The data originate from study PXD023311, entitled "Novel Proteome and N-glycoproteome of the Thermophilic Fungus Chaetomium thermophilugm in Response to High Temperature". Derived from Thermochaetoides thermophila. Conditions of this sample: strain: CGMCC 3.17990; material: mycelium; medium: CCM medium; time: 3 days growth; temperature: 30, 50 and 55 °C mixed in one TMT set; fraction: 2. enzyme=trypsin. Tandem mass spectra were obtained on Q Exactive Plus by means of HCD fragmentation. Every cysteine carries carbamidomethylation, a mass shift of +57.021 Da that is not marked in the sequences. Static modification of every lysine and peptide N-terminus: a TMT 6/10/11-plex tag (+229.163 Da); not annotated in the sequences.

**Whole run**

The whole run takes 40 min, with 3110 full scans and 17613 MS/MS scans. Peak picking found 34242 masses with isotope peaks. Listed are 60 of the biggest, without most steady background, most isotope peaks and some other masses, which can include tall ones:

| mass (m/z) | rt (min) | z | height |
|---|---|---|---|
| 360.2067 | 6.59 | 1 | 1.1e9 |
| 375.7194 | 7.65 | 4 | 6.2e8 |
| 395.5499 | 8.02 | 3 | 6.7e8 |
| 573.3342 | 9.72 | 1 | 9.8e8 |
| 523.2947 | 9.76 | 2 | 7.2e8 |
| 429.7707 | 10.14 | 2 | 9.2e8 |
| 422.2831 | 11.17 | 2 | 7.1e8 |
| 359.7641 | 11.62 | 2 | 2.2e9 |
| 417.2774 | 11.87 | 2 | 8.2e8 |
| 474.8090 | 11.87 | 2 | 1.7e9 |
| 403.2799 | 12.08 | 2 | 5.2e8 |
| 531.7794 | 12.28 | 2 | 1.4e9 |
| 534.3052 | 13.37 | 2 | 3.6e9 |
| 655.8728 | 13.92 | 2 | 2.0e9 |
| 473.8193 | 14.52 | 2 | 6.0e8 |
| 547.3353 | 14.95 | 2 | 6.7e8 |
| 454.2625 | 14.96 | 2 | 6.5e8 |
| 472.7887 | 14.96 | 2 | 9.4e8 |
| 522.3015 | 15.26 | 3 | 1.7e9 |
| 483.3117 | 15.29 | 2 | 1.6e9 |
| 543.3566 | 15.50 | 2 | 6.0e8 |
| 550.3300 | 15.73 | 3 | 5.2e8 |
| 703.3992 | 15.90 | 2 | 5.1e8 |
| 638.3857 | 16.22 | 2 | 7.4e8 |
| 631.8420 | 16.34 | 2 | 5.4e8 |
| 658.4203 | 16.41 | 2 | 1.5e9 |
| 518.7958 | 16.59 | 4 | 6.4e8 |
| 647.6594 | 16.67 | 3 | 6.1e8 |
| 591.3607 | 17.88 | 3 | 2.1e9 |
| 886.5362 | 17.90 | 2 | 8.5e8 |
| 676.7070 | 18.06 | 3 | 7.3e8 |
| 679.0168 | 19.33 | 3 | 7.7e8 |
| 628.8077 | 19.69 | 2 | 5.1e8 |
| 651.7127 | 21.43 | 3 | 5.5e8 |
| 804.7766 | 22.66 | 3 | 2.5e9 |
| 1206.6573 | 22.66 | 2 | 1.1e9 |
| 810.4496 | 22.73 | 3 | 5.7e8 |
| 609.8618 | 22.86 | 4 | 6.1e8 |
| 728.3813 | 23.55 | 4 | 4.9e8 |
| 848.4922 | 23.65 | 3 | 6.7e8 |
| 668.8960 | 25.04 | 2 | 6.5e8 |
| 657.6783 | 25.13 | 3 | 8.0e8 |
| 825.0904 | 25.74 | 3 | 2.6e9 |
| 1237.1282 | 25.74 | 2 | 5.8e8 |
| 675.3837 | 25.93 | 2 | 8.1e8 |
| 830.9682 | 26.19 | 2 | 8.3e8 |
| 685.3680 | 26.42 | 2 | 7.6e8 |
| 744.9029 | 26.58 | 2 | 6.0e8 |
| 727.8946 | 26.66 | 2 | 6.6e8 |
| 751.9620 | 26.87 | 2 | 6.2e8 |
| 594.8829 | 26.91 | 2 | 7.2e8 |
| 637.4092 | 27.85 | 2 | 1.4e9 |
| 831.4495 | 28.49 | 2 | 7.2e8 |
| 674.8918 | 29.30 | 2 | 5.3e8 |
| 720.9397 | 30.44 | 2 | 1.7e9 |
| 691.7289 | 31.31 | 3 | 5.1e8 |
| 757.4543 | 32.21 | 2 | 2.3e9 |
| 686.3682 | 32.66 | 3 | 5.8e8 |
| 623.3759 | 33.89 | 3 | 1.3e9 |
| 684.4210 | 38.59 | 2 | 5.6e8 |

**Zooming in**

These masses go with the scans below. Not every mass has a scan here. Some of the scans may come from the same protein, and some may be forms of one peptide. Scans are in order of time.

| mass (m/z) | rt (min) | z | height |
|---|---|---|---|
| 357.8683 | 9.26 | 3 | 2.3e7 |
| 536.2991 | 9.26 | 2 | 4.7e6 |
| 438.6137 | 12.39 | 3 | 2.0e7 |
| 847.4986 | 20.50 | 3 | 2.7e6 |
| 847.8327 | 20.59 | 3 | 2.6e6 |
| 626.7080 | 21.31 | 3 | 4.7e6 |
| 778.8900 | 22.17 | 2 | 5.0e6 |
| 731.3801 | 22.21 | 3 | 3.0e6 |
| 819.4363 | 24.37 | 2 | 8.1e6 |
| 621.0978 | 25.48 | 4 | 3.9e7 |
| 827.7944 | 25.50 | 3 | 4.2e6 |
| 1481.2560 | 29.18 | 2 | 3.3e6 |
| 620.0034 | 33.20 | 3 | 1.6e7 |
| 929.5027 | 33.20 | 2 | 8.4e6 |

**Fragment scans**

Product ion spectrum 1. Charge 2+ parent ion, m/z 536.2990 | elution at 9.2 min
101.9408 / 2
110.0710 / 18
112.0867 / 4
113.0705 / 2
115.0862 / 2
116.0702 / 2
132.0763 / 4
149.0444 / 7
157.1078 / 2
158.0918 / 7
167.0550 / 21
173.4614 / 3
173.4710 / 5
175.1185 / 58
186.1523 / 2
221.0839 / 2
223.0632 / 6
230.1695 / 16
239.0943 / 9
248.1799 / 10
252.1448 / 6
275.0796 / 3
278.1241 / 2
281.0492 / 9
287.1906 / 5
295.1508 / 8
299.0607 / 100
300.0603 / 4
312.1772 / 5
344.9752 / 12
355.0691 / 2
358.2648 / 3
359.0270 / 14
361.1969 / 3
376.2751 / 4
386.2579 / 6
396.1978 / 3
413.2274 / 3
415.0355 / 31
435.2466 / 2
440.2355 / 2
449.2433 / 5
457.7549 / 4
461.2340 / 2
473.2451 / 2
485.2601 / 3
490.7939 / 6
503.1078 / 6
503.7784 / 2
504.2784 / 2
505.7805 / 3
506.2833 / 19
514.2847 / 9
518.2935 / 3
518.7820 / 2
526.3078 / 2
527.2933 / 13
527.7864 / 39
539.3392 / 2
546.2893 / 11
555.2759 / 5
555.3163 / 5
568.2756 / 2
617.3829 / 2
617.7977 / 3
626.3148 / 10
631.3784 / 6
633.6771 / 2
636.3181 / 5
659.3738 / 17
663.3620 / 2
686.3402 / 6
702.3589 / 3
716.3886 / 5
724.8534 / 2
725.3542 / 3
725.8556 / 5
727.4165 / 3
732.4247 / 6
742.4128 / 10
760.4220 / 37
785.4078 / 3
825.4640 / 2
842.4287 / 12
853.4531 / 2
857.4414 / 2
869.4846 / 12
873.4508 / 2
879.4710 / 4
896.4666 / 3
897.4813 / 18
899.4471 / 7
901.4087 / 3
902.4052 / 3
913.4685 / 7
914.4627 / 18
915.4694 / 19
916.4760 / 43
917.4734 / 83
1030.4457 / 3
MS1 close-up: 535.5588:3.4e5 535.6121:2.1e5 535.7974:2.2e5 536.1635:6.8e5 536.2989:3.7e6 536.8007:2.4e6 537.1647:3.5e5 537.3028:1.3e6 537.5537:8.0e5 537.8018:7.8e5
Fragment annotation: 175.1185 y1; 312.1772 y2; 413.2274 y3; 526.3078 y4; 686.3402 y5; 785.4078 y6; 287.1906 b1; 386.2579 b2; 546.2893 b3; 659.3738 b4; 760.4220 b5; 897.4813 b6; 449.2433 b6^2+; 157.1078 y1-H2O; 158.0918 y1-NH3; 295.1508 y2-NH3; 396.1978 y3-NH3; 742.4128 b5-H2O; 879.4710 b6-H2O; 440.2355 b6-H2O^2+; 358.2648 a2; 518.2935 a3; 631.3784 a4; 732.4247 a5; 869.4846 a6; 527.2933 prec-H2O^2+; 527.7864 prec-NH3^2+; 110.0710 H immonium; 112.0867 R-NH3 immonium; 230.1695 cleaved tag
Putative peptide: GVCLTHR, probability 99%
Source protein: Uncharacterized protein (CTHT_0054110, G0SBM5, Chaetomium thermophilum)

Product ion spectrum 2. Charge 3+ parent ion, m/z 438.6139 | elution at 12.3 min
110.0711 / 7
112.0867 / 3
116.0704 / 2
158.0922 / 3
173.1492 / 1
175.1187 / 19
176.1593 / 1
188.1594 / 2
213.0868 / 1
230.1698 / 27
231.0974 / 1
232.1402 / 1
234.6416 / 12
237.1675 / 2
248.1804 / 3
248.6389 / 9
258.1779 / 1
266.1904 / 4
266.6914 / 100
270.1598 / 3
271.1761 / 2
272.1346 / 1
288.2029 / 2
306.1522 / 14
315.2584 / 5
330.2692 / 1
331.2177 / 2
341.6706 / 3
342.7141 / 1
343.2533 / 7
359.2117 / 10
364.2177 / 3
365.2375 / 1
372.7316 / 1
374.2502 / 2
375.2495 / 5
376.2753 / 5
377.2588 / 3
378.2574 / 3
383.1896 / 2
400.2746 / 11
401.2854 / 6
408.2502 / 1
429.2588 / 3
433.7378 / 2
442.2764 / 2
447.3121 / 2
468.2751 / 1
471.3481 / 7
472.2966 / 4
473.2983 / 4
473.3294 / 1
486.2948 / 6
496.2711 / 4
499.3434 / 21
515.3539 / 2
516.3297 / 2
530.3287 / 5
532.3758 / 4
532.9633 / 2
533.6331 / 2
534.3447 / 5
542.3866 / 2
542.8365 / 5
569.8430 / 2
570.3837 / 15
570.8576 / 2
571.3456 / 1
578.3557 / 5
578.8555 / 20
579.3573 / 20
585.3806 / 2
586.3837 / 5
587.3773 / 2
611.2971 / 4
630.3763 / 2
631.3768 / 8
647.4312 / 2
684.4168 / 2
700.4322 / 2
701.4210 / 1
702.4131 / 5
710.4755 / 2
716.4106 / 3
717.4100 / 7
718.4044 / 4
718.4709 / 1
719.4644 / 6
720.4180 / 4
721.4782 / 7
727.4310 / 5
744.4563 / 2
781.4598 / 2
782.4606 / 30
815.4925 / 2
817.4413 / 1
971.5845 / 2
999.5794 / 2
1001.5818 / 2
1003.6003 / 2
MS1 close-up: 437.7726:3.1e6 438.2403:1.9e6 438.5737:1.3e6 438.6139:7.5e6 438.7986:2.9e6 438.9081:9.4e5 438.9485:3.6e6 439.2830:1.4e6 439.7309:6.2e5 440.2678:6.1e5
Fragment annotation: 175.1187 y1; 532.3758 y2; 266.6914 y2^2+; 744.4563 y4; 372.7316 y4^2+; 815.4925 y5; 408.2502 y5^2+; 971.5845 y7; 486.2948 y7^2+; 343.2533 b1; 400.2746 b2; 499.3434 b3; 570.3837 b4; 782.4606 b6; 158.0922 y1-NH3; 515.3539 y2-NH3; 258.1779 y2-NH3^2+; 630.3763 y3-NH3; 727.4310 y4-NH3; 364.2177 y4-NH3^2+; 315.2584 a1; 471.3481 a3; 542.3866 a4; 213.0868 internal-PD; 383.1896 internal-VAPD; 112.0867 R-NH3 immonium; 230.1698 cleaved tag
Putative peptide: LGVAPDKR, probability 98%
Source protein: Probable methionine--tRNA ligase, mitochondrial (CTHT_0061510, G0SFC0, Chaetomium thermophilum)
Likely interfering peptide: EHDATELIR, 3+, precursor 438.24. Ions: 288.2029 y2; 401.2854 y3; 496.2711 b2; 530.3287 y4; 611.2971 b3; 631.3768 y5; 702.4131 y6; 817.4413 y7

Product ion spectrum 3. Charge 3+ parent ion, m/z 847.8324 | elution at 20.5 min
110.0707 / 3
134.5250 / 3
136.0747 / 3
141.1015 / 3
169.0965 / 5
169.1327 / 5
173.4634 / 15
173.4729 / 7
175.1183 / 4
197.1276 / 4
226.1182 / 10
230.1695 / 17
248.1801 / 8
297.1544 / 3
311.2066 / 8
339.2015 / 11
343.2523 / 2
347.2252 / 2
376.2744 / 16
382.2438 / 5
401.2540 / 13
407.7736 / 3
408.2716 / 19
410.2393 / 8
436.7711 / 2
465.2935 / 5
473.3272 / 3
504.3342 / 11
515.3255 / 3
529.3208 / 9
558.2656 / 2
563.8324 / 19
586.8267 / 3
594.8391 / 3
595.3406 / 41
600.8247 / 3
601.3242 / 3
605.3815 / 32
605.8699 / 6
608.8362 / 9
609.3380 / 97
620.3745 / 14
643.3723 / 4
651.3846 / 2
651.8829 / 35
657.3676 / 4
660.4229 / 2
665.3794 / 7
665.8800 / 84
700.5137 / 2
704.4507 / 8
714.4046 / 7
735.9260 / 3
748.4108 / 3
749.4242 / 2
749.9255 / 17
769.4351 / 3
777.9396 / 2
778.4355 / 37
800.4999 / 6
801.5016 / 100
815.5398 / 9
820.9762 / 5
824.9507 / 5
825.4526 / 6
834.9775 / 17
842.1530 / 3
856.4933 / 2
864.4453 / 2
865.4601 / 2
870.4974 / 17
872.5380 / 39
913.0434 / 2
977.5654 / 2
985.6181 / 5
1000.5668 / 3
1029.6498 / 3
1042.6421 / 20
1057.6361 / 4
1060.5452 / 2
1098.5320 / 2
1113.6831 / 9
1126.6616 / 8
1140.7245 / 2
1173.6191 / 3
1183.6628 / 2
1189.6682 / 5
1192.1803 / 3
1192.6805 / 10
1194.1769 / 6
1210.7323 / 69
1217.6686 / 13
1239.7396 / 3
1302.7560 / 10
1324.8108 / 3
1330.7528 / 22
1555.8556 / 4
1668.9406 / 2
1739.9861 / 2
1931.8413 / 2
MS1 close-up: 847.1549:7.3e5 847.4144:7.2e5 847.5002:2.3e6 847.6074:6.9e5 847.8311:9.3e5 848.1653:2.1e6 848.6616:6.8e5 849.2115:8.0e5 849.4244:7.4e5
Fragment annotation: 376.2744 y1; 504.3342 y2; 605.3815 y3; 704.4507 y4; 801.5016 y5; 401.2540 y5^2+; 872.5380 y6; 436.7711 y6^2+; 985.6181 y7; 1042.6421 y8; 1113.6831 y9; 1210.7323 y10; 605.8699 y10^2+; 343.2523 b1; 700.5137 b2; 815.5398 b3; 408.2716 b3^2+; 465.2935 b4^2+; 1057.6361 b5; 529.3208 b5^2+; 1217.6686 b6; 609.3380 b6^2+; 1330.7528 b7; 665.8800 b7^2+; 714.4046 b8^2+; 749.9255 b9^2+; 1555.8556 b10; 778.4355 b10^2+; 1668.9406 b11; 834.9775 b11^2+; 1739.9861 b12; 870.4974 b12^2+; 600.8247 b6-NH3^2+; 657.3676 b7-NH3^2+; 769.4351 b10-H2O^2+; 1029.6498 a5; 1189.6682 a6; 1302.7560 a7; 141.1015 internal-PA-CO; 169.0965 internal-PA; 169.1327 internal-PV-CO; 197.1276 internal-PV; 226.1182 internal-PAG; 339.2015 internal-IPAG; 410.2393 internal-PAGIA; 230.1695 cleaved tag; 601.3242 b6-NH3^2+ M+1
Putative peptide: LKDNQCIPAGIAPVTQK picked at isotope +1, probability 99%
Source protein: ATP dependent RNA helicase (Dob1)-like protein (CTHT_0001850, G0RZ64, Chaetomium thermophilum)

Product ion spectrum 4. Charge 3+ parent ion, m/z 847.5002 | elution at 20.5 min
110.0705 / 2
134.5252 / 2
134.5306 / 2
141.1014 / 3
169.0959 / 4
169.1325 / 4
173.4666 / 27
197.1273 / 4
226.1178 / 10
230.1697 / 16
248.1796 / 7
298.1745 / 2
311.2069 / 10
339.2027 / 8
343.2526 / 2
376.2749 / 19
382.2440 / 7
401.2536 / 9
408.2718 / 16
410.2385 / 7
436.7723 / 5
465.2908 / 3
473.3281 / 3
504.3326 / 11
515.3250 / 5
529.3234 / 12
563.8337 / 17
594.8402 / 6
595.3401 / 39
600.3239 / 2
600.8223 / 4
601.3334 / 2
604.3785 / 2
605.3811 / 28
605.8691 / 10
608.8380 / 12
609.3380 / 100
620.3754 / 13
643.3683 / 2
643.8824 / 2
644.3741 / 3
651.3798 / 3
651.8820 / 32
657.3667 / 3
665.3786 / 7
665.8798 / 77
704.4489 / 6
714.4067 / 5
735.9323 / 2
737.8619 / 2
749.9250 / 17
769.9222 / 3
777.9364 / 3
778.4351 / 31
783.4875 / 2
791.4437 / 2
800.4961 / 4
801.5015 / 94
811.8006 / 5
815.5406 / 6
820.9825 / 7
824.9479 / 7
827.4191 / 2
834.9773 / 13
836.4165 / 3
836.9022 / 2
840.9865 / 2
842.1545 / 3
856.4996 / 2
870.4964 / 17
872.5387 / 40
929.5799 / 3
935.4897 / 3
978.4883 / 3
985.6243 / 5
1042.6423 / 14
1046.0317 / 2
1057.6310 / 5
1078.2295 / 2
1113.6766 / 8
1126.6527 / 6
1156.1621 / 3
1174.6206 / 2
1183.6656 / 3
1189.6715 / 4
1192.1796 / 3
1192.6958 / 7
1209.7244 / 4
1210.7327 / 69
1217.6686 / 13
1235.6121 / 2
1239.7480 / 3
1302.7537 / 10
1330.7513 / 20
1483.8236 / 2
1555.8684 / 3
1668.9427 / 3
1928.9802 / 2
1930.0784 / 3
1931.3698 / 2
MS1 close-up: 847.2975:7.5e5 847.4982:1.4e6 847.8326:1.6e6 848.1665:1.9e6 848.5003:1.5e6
Fragment annotation: 376.2749 y1; 504.3326 y2; 605.3811 y3; 704.4489 y4; 801.5015 y5; 401.2536 y5^2+; 872.5387 y6; 436.7723 y6^2+; 985.6243 y7; 1042.6423 y8; 1113.6766 y9; 1210.7327 y10; 605.8691 y10^2+; 343.2526 b1; 815.5406 b3; 408.2718 b3^2+; 929.5799 b4; 465.2908 b4^2+; 1057.6310 b5; 529.3234 b5^2+; 1217.6686 b6; 609.3380 b6^2+; 1330.7513 b7; 665.8798 b7^2+; 714.4067 b8^2+; 749.9250 b9^2+; 1555.8684 b10; 778.4351 b10^2+; 1668.9427 b11; 834.9773 b11^2+; 870.4964 b12^2+; 783.4875 y5-H2O; 600.8223 b6-NH3^2+; 657.3667 b7-NH3^2+; 769.9222 b10-NH3^2+; 1189.6715 a6; 1302.7537 a7; 141.1014 internal-PA-CO; 169.0959 internal-PA; 169.1325 internal-PV-CO; 197.1273 internal-PV; 226.1178 internal-PAG; 298.1745 internal-PVT; 339.2027 internal-IPAG; 410.2385 internal-PAGIA; 230.1697 cleaved tag
Putative peptide: LKDNQCIPAGIAPVTQK, probability 99%
Source protein: ATP dependent RNA helicase (Dob1)-like protein (CTHT_0001850, G0RZ64, Chaetomium thermophilum)

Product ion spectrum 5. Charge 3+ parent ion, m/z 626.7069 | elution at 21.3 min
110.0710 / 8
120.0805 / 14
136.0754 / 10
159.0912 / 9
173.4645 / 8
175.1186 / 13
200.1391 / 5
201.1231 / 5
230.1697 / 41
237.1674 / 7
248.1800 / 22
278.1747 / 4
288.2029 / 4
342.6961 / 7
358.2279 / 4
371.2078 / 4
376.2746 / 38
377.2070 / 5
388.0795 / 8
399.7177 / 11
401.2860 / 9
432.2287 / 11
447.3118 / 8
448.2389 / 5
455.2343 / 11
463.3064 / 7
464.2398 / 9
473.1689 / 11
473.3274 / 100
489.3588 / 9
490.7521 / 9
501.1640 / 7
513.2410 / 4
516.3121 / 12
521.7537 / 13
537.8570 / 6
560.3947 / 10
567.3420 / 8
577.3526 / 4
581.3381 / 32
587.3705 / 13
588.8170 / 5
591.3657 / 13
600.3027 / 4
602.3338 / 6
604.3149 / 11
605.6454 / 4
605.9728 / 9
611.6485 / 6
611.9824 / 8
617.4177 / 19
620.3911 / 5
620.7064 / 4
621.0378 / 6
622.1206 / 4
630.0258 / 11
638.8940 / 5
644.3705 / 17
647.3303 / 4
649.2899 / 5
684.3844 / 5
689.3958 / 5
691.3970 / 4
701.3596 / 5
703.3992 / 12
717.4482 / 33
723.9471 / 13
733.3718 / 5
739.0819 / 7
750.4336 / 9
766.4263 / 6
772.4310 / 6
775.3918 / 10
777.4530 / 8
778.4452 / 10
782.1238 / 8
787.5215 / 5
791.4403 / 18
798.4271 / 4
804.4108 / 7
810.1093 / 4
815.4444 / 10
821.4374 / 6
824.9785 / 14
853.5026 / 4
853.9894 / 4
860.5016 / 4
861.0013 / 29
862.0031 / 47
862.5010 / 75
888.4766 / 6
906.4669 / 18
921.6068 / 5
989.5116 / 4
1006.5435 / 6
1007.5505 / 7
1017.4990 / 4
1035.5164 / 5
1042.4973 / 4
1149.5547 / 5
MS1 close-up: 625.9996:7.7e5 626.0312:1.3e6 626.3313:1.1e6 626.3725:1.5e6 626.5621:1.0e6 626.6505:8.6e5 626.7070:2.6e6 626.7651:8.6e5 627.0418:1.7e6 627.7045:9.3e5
Fragment annotation: 376.2746 y1; 473.3274 y2; 237.1674 y2^2+; 620.3911 y3; 717.4482 y4; 537.8570 y5^2+; 638.8940 y7^2+; 723.9471 y9^2+; 432.2287 b2; 602.3338 b4; 733.3718 b5; 804.4108 b6; 581.3381 b7^2+; 703.3992 b9^2+; 620.7064 prec-H2O^3+; 621.0378 prec-NH3^3+; 120.0805 F immonium; 230.1697 cleaved tag
Putative peptide: SDGLMAKPFPK, probability 99%
Source protein: Zn(2)-C6 fungal-type domain-containing protein (CTHT_0048430, G0SB04, Chaetomium thermophilum)

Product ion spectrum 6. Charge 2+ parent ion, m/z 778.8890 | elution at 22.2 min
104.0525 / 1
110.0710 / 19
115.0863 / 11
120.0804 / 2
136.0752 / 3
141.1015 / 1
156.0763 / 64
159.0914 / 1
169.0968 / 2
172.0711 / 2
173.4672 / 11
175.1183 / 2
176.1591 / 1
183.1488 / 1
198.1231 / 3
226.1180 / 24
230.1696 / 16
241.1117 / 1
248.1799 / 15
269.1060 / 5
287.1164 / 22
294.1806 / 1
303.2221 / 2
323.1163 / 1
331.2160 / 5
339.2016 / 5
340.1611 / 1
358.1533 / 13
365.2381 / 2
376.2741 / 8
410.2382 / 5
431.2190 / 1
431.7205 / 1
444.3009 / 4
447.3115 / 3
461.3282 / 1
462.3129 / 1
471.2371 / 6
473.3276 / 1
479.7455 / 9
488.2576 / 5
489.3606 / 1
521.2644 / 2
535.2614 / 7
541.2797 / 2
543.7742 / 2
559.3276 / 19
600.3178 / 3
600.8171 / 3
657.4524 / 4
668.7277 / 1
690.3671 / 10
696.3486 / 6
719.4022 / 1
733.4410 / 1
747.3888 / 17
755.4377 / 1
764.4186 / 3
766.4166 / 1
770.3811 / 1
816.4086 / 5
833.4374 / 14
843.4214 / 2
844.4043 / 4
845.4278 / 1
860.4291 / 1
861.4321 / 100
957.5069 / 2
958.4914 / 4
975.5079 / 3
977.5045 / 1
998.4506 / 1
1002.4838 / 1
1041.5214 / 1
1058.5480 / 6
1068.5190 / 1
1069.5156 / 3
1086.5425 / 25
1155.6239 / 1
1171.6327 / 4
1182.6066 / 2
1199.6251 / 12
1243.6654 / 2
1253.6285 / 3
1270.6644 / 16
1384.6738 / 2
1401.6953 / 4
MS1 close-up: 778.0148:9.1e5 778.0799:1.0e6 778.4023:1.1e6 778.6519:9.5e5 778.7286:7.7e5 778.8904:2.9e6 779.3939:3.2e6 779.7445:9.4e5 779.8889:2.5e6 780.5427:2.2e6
Fragment annotation: 156.0763 y1; 287.1164 y2; 358.1533 y3; 471.2371 y4; 696.3486 y6; 998.4506 y9; 331.2160 b1; 444.3009 b2; 559.3276 b3; 690.3671 b4; 747.3888 b5; 861.4321 b6; 958.4914 b7; 1086.5425 b8; 1199.6251 b9; 1270.6644 b10; 1401.6953 b11; 269.1060 y2-H2O; 340.1611 y6-NH3^2+; 843.4214 b6-H2O; 844.4043 b6-NH3; 1069.5156 b8-NH3; 1182.6066 b9-NH3; 1253.6285 b10-NH3; 1384.6738 b11-NH3; 303.2221 a1; 833.4374 a6; 1058.5480 a8; 1171.6327 a9; 770.3811 prec-NH3^2+; 172.0711 internal-GN; 198.1231 internal-PQ-CO; 226.1180 internal-PQ; 339.2016 internal-PQL; 410.2382 internal-PQLA; 541.2797 internal-PQLAM; 104.0525 M immonium; 110.0710 H immonium; 230.1696 cleaved tag
Putative peptide: TLDMGNPQLAMH, probability 99%
Source protein: aspartyl aminopeptidase (CTHT_0070450, G0SHL4, Chaetomium thermophilum)

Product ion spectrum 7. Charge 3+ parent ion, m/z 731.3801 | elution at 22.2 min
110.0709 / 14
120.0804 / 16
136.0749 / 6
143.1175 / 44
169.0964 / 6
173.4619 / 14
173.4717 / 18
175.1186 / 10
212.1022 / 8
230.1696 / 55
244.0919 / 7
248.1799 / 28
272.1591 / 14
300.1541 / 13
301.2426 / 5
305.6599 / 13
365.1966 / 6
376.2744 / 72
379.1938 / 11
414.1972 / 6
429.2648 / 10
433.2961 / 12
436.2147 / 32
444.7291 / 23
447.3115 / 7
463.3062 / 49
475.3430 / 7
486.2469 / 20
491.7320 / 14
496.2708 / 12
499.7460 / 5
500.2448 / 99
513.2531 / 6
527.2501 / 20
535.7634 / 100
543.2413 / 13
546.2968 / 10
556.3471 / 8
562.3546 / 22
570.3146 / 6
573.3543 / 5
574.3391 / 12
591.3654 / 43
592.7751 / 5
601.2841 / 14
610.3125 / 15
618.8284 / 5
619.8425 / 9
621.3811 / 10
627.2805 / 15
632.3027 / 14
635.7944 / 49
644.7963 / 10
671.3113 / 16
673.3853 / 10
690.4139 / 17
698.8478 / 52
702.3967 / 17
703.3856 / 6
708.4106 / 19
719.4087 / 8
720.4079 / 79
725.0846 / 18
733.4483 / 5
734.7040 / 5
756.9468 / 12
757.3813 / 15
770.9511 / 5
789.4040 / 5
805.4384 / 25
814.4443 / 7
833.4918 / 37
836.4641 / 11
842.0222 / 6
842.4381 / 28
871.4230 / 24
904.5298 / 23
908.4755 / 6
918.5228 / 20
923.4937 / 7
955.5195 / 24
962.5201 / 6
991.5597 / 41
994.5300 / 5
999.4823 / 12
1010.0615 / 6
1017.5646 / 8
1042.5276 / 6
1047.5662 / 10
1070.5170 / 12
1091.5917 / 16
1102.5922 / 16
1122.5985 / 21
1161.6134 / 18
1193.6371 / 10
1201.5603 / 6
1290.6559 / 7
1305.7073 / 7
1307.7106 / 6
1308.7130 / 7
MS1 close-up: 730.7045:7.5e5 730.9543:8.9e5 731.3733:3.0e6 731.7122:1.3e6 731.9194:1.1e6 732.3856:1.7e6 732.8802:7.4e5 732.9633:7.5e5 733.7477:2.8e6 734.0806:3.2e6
Fragment annotation: 376.2744 y1; 463.3062 y2; 591.3654 y3; 720.4079 y4; 833.4918 y5; 904.5298 y6; 991.5597 y7; 1122.5985 y8; 1193.6371 y9; 496.2708 b2; 610.3125 b3; 305.6599 b3^2+; 757.3813 b4; 379.1938 b4^2+; 871.4230 b5; 436.2147 b5^2+; 999.4823 b6; 500.2448 b6^2+; 1070.5170 b7; 535.7634 b7^2+; 1201.5603 b8; 601.2841 b8^2+; 644.7963 b9^2+; 573.3543 y3-H2O; 574.3391 y3-NH3; 702.3967 y4-H2O; 703.3856 y4-NH3; 491.7320 b6-NH3^2+; 527.2501 b7-NH3^2+; 592.7751 b8-NH3^2+; 635.7944 b9-H2O^2+; 671.3113 b10-H2O^2+; 1042.5276 a7; 272.1591 internal-SAI; 110.0709 H immonium; 120.0804 F immonium; 230.1696 cleaved tag
Putative peptide: EHNFNQAMSAIEQSK, probability 90%
Source protein: ATP dependent RNA helicase (Dob1)-like protein (CTHT_0001850, G0RZ64, Chaetomium thermophilum)
Likely interfering peptide: NQCPLIFPASQSSTGK, 3+, precursor 731.73. Ions: 433.2961 y2; 632.3027 b3; 708.4106 y5; 836.4641 y6; 842.4381 b5; 923.4937 y7; 955.5195 b6; 994.5300 y8; 1091.5917 y9; 1102.5922 b7

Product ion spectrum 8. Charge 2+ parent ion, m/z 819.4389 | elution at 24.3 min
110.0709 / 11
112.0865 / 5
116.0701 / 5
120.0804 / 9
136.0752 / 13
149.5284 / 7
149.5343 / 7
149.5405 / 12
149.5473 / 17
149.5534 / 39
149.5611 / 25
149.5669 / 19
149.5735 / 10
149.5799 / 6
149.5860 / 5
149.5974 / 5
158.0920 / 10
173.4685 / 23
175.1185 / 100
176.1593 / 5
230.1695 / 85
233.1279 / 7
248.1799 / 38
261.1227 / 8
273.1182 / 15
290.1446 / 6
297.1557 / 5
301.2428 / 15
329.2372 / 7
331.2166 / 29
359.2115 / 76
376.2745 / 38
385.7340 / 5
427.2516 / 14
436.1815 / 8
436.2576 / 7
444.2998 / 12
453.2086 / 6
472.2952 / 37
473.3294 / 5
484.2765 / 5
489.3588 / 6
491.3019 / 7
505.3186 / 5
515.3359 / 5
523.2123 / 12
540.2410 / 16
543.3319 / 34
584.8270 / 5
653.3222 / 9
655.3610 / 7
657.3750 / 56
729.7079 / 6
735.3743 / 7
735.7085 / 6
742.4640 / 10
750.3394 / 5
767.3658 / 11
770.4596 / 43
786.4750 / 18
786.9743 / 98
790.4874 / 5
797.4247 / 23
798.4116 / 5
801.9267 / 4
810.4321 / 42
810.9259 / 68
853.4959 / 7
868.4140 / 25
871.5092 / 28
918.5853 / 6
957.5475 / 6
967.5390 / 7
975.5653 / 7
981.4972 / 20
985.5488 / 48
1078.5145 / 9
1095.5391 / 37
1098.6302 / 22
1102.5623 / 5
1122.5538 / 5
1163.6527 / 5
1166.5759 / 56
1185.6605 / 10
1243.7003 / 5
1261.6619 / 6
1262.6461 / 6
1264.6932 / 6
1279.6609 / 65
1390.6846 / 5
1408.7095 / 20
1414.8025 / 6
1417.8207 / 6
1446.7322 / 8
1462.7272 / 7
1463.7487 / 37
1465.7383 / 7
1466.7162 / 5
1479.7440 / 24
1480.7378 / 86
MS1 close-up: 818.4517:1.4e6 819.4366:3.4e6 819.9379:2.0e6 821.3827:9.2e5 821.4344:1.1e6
Fragment annotation: 175.1185 y1; 290.1446 y2; 453.2086 y3; 540.2410 y4; 653.3222 y5; 767.3658 y6; 868.4140 y7; 981.4972 y8; 1095.5391 y9; 1166.5759 y10; 1279.6609 y11; 359.2115 b1; 472.2952 b2; 543.3319 b3; 657.3750 b4; 770.4596 b5; 871.5092 b6; 985.5488 b7; 1098.6302 b8; 1185.6605 b9; 1463.7487 b11; 158.0920 y1-NH3; 273.1182 y2-NH3; 436.1815 y3-NH3; 523.2123 y4-NH3; 750.3394 y6-NH3; 1078.5145 y9-NH3; 853.4959 b6-H2O; 967.5390 b7-H2O; 1446.7322 b11-NH3; 331.2166 a1; 444.2998 a2; 515.3359 a3; 742.4640 a5; 957.5475 a7; 810.4321 prec-H2O^2+; 810.9259 prec-NH3^2+; 112.0865 R-NH3 immonium; 136.0752 Y immonium; 230.1695 cleaved tag
Putative peptide: ELANLTNISYDR, probability 99%
Source protein: Probable methionine--tRNA ligase, mitochondrial (CTHT_0061510, G0SFC0, Chaetomium thermophilum)

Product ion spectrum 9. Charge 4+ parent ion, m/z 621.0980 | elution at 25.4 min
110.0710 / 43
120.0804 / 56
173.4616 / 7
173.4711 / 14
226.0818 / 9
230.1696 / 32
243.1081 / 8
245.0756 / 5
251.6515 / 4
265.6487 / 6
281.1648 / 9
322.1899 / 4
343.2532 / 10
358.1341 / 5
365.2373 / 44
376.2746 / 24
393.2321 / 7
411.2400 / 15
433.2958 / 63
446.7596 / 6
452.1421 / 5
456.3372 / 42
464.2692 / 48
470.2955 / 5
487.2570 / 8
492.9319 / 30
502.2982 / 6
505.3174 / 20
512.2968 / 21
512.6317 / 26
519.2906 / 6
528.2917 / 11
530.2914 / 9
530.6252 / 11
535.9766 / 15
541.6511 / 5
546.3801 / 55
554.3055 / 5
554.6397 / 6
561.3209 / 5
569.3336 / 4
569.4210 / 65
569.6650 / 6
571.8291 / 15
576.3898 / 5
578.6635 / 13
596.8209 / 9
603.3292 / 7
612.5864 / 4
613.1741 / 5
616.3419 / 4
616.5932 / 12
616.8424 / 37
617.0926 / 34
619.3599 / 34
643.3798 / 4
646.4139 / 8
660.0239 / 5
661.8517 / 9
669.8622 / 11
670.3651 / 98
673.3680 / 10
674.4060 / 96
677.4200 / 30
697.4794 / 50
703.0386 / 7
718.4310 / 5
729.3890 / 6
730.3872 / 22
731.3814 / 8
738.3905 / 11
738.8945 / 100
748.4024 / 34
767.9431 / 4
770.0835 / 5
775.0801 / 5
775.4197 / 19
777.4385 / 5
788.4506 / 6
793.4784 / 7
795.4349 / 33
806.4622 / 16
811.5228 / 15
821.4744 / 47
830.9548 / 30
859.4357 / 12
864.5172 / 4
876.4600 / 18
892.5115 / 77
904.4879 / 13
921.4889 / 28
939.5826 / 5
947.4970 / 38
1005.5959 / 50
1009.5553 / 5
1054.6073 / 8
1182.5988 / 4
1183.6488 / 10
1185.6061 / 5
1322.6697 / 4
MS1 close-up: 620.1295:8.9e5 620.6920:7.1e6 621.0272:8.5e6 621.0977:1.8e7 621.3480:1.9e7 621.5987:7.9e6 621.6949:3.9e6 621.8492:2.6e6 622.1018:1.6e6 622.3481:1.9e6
Fragment annotation: 393.2321 b1; 464.2692 b2; 561.3209 b3; 674.4060 b4; 821.4744 b5; 892.5115 b6; 1005.5959 b7; 571.8291 b8^2+; 365.2373 a1; 646.4139 a4; 793.4784 a5; 864.5172 a6; 730.3872 internal-ENEK; 110.0710 H immonium; 120.0804 F immonium; 230.1696 cleaved tag
Putative peptide: YAPLFALHYAQENEKAR picked at isotope +2, probability 85%; something unlisted, probability 15%
Source protein: H/ACA ribonucleoprotein complex subunit NOP10 (CTHT_0027550, G0S761, Chaetomium thermophilum)

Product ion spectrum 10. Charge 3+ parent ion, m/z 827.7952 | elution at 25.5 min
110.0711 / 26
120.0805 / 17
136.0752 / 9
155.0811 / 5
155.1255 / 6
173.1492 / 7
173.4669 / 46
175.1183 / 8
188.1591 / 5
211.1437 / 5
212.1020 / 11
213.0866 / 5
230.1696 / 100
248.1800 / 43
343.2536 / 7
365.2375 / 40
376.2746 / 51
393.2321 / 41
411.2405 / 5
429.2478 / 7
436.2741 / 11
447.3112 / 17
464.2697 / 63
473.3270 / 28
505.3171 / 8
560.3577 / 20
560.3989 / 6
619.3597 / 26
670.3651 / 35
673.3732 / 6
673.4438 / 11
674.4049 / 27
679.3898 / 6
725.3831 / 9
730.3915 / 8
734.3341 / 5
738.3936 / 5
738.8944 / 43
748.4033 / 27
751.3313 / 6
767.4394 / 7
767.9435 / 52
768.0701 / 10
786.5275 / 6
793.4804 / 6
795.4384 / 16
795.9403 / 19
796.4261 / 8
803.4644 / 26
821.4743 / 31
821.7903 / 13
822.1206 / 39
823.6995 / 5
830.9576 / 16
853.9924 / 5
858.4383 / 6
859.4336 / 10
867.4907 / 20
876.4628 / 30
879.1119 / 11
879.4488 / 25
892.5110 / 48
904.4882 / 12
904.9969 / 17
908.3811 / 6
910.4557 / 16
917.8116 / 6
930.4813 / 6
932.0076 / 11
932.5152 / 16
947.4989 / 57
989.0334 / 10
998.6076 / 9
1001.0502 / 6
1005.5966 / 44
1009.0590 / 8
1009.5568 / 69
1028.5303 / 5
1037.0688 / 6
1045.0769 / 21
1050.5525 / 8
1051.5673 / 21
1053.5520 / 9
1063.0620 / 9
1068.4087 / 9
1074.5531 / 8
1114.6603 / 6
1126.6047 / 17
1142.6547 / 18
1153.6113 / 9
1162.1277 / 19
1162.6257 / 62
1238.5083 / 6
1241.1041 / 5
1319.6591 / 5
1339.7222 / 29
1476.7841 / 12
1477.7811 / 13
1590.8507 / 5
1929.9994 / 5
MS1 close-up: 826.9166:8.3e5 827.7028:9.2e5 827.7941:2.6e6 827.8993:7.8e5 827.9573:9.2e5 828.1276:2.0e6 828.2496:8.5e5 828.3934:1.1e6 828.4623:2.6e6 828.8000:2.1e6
Fragment annotation: 175.1183 y1; 393.2321 b1; 464.2697 b2; 674.4049 b4; 821.4743 b5; 892.5110 b6; 1005.5966 b7; 1142.6547 b8; 803.4644 b5-H2O; 365.2375 a1; 436.2741 a2; 793.4804 a5; 1114.6603 a8; 429.2478 internal-APLF; 679.3898 internal-PLFALH; 730.3915 internal-ENEK; 110.0711 H immonium; 120.0805 F immonium; 136.0752 Y immonium; 230.1696 cleaved tag
Putative peptide: YAPLFALHYAQENEKAR picked at isotope +2, probability 85%; something unlisted, probability 15%
Source protein: H/ACA ribonucleoprotein complex subunit NOP10 (CTHT_0027550, G0S761, Chaetomium thermophilum)

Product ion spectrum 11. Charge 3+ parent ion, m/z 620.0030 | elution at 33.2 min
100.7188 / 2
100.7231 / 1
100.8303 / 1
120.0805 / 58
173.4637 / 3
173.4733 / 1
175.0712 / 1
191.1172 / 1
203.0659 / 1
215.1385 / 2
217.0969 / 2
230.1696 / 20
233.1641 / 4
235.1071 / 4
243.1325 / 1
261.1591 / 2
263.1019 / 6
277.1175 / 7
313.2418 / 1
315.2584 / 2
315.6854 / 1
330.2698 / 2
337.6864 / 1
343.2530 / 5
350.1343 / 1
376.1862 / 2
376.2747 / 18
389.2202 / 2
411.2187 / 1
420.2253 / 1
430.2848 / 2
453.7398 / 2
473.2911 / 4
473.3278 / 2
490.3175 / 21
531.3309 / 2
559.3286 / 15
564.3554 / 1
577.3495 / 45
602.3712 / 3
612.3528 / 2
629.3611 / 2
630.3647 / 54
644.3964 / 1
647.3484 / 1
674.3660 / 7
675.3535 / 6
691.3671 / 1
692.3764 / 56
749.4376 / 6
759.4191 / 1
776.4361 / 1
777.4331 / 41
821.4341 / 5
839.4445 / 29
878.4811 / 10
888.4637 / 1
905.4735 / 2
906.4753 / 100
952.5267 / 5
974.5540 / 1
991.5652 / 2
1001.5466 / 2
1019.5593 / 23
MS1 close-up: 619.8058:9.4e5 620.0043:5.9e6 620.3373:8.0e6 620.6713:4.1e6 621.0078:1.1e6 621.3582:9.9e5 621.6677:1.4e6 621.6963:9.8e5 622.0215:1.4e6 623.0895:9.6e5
Fragment annotation: 376.2747 y1; 490.3175 y2; 577.3495 y3; 692.3764 y4; 839.4445 y5; 420.2253 y5^2+; 952.5267 y6; 343.2530 b1; 430.2848 b2; 559.3286 b3; 630.3647 b4; 777.4331 b5; 906.4753 b6; 1019.5593 b7; 473.2911 y2-NH3; 674.3660 y4-H2O; 675.3535 y4-NH3; 337.6864 y4-H2O^2+; 821.4341 y5-H2O; 411.2187 y5-H2O^2+; 612.3528 b4-H2O; 759.4191 b5-H2O; 888.4637 b6-H2O; 1001.5466 b7-H2O; 315.2584 a1; 531.3309 a3; 602.3712 a4; 749.4376 a5; 878.4811 a6; 991.5652 a7; 175.0712 internal-DS-CO; 203.0659 internal-DS; 215.1385 internal-EL-CO; 233.1641 internal-LF-CO; 235.1071 internal-FD-CO; 243.1325 internal-EL; 261.1591 internal-LF; 263.1019 internal-FD; 277.1175 internal-FE; 350.1343 internal-FDS; 376.1862 internal-LFD; 120.0805 F immonium; 230.1696 cleaved tag
Putative peptide: ISEAFELFDSNK, probability 99%
Source protein: Calmodulin (CTHT_0043240, G0SAR7, Chaetomium thermophilum)

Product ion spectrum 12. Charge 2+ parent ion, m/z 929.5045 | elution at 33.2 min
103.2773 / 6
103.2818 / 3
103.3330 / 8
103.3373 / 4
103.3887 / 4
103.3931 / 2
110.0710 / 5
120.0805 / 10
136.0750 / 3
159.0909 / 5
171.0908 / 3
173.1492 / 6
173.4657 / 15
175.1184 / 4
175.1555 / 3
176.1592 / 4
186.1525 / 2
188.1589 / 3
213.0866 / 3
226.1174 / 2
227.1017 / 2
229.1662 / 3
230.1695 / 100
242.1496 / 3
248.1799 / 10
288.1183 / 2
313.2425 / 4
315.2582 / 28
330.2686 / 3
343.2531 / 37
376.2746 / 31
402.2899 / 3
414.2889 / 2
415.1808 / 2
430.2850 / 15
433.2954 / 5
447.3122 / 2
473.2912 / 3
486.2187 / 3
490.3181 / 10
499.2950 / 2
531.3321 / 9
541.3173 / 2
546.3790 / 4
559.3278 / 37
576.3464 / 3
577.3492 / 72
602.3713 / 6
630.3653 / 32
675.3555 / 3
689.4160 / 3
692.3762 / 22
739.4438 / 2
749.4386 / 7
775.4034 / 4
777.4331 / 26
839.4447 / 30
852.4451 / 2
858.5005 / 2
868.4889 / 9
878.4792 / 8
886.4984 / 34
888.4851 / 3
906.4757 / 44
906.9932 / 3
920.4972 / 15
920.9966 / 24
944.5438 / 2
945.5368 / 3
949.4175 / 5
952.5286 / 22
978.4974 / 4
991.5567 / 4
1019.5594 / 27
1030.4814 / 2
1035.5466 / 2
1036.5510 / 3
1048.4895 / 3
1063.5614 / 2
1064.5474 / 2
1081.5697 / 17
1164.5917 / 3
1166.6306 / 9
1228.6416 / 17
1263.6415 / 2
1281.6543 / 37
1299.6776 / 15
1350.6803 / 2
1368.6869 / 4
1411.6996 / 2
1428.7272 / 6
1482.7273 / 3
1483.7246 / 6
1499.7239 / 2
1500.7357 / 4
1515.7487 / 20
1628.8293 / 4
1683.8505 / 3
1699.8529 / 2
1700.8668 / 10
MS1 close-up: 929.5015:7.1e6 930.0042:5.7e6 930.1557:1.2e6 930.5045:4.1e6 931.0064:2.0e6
The same neutral mass as scan 11, at another charge and at about the same time. The peaks in common include scan 11's b6, b7, y1, y2, y3, y4, y5 and y6.
Fragment annotation: 376.2746 y1; 490.3181 y2; 577.3492 y3; 692.3762 y4; 839.4447 y5; 952.5286 y6; 1081.5697 y7; 1228.6416 y8; 1299.6776 y9; 1428.7272 y10; 1515.7487 y11; 343.2531 b1; 430.2850 b2; 559.3278 b3; 630.3653 b4; 777.4331 b5; 906.4757 b6; 1019.5594 b7; 1166.6306 b8; 1281.6543 b9; 1368.6869 b10; 1482.7273 b11; 473.2912 y2-NH3; 675.3555 y4-NH3; 1063.5614 y7-H2O; 1064.5474 y7-NH3; 1411.6996 y10-NH3; 541.3173 b3-H2O; 1263.6415 b9-H2O; 1350.6803 b10-H2O; 315.2582 a1; 402.2899 a2; 531.3321 a3; 602.3713 a4; 749.4386 a5; 878.4792 a6; 920.4972 prec-H2O^2+; 920.9966 prec-NH3^2+; 288.1183 internal-SEA; 120.0805 F immonium; 230.1695 cleaved tag; 1483.7246 b11 M+1
Putative peptide: ISEAFELFDSNK, probability 99%
Source protein: Calmodulin (CTHT_0043240, G0SAR7, Chaetomium thermophilum)

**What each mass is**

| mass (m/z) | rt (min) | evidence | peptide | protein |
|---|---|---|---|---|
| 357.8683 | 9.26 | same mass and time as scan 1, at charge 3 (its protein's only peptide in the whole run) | GVCLTHR | Uncharacterized protein (G0SBM5) (rests on one peptide) |
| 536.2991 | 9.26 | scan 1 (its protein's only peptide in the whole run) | GVCLTHR | Uncharacterized protein (G0SBM5) (rests on one peptide) |
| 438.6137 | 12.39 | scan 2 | LGVAPDKR | Probable methionine--tRNA ligase, mitochondrial (G0SFC0) |
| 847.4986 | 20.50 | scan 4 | LKDNQCIPAGIAPVTQK | ATP dependent RNA helicase (Dob1)-like protein (G0RZ64) |
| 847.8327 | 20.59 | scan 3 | LKDNQCIPAGIAPVTQK picked at isotope +1 | ATP dependent RNA helicase (Dob1)-like protein (G0RZ64) |
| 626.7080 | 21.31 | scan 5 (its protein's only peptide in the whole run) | SDGLMAKPFPK | Zn(2)-C6 fungal-type domain-containing protein (G0SB04) (rests on one peptide) |
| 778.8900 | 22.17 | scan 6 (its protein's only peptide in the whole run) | TLDMGNPQLAMH | aspartyl aminopeptidase (G0SHL4) (rests on one peptide) |
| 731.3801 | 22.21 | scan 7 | EHNFNQAMSAIEQSK | ATP dependent RNA helicase (Dob1)-like protein (G0RZ64) |
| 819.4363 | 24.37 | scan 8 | ELANLTNISYDR | Probable methionine--tRNA ligase, mitochondrial (G0SFC0) |
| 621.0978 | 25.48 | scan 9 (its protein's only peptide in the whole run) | YAPLFALHYAQENEKAR picked at isotope +2 | H/ACA ribonucleoprotein complex subunit NOP10 (G0S761) (rests on one peptide) |
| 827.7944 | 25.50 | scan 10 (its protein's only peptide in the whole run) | YAPLFALHYAQENEKAR picked at isotope +2 | H/ACA ribonucleoprotein complex subunit NOP10 (G0S761) (rests on one peptide) |
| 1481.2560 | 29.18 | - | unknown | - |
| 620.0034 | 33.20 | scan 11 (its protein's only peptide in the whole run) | ISEAFELFDSNK | Calmodulin (G0SAR7) (rests on one peptide) |
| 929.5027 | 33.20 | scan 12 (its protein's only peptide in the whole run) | ISEAFELFDSNK | Calmodulin (G0SAR7) (rests on one peptide) |

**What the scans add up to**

- Scans 2 and 8: 2 peptides of Probable methionine--tRNA ligase, mitochondrial (CTHT_0061510, G0SFC0, Chaetomium thermophilum). These scans cover residues 70-81 and 489-496 of its 556 residues.
- Scans 3, 4 and 7: 2 peptides of ATP dependent RNA helicase (Dob1)-like protein (CTHT_0001850, G0RZ64, Chaetomium thermophilum). These scans cover residues 363-377 and 752-768 of its 1097 residues.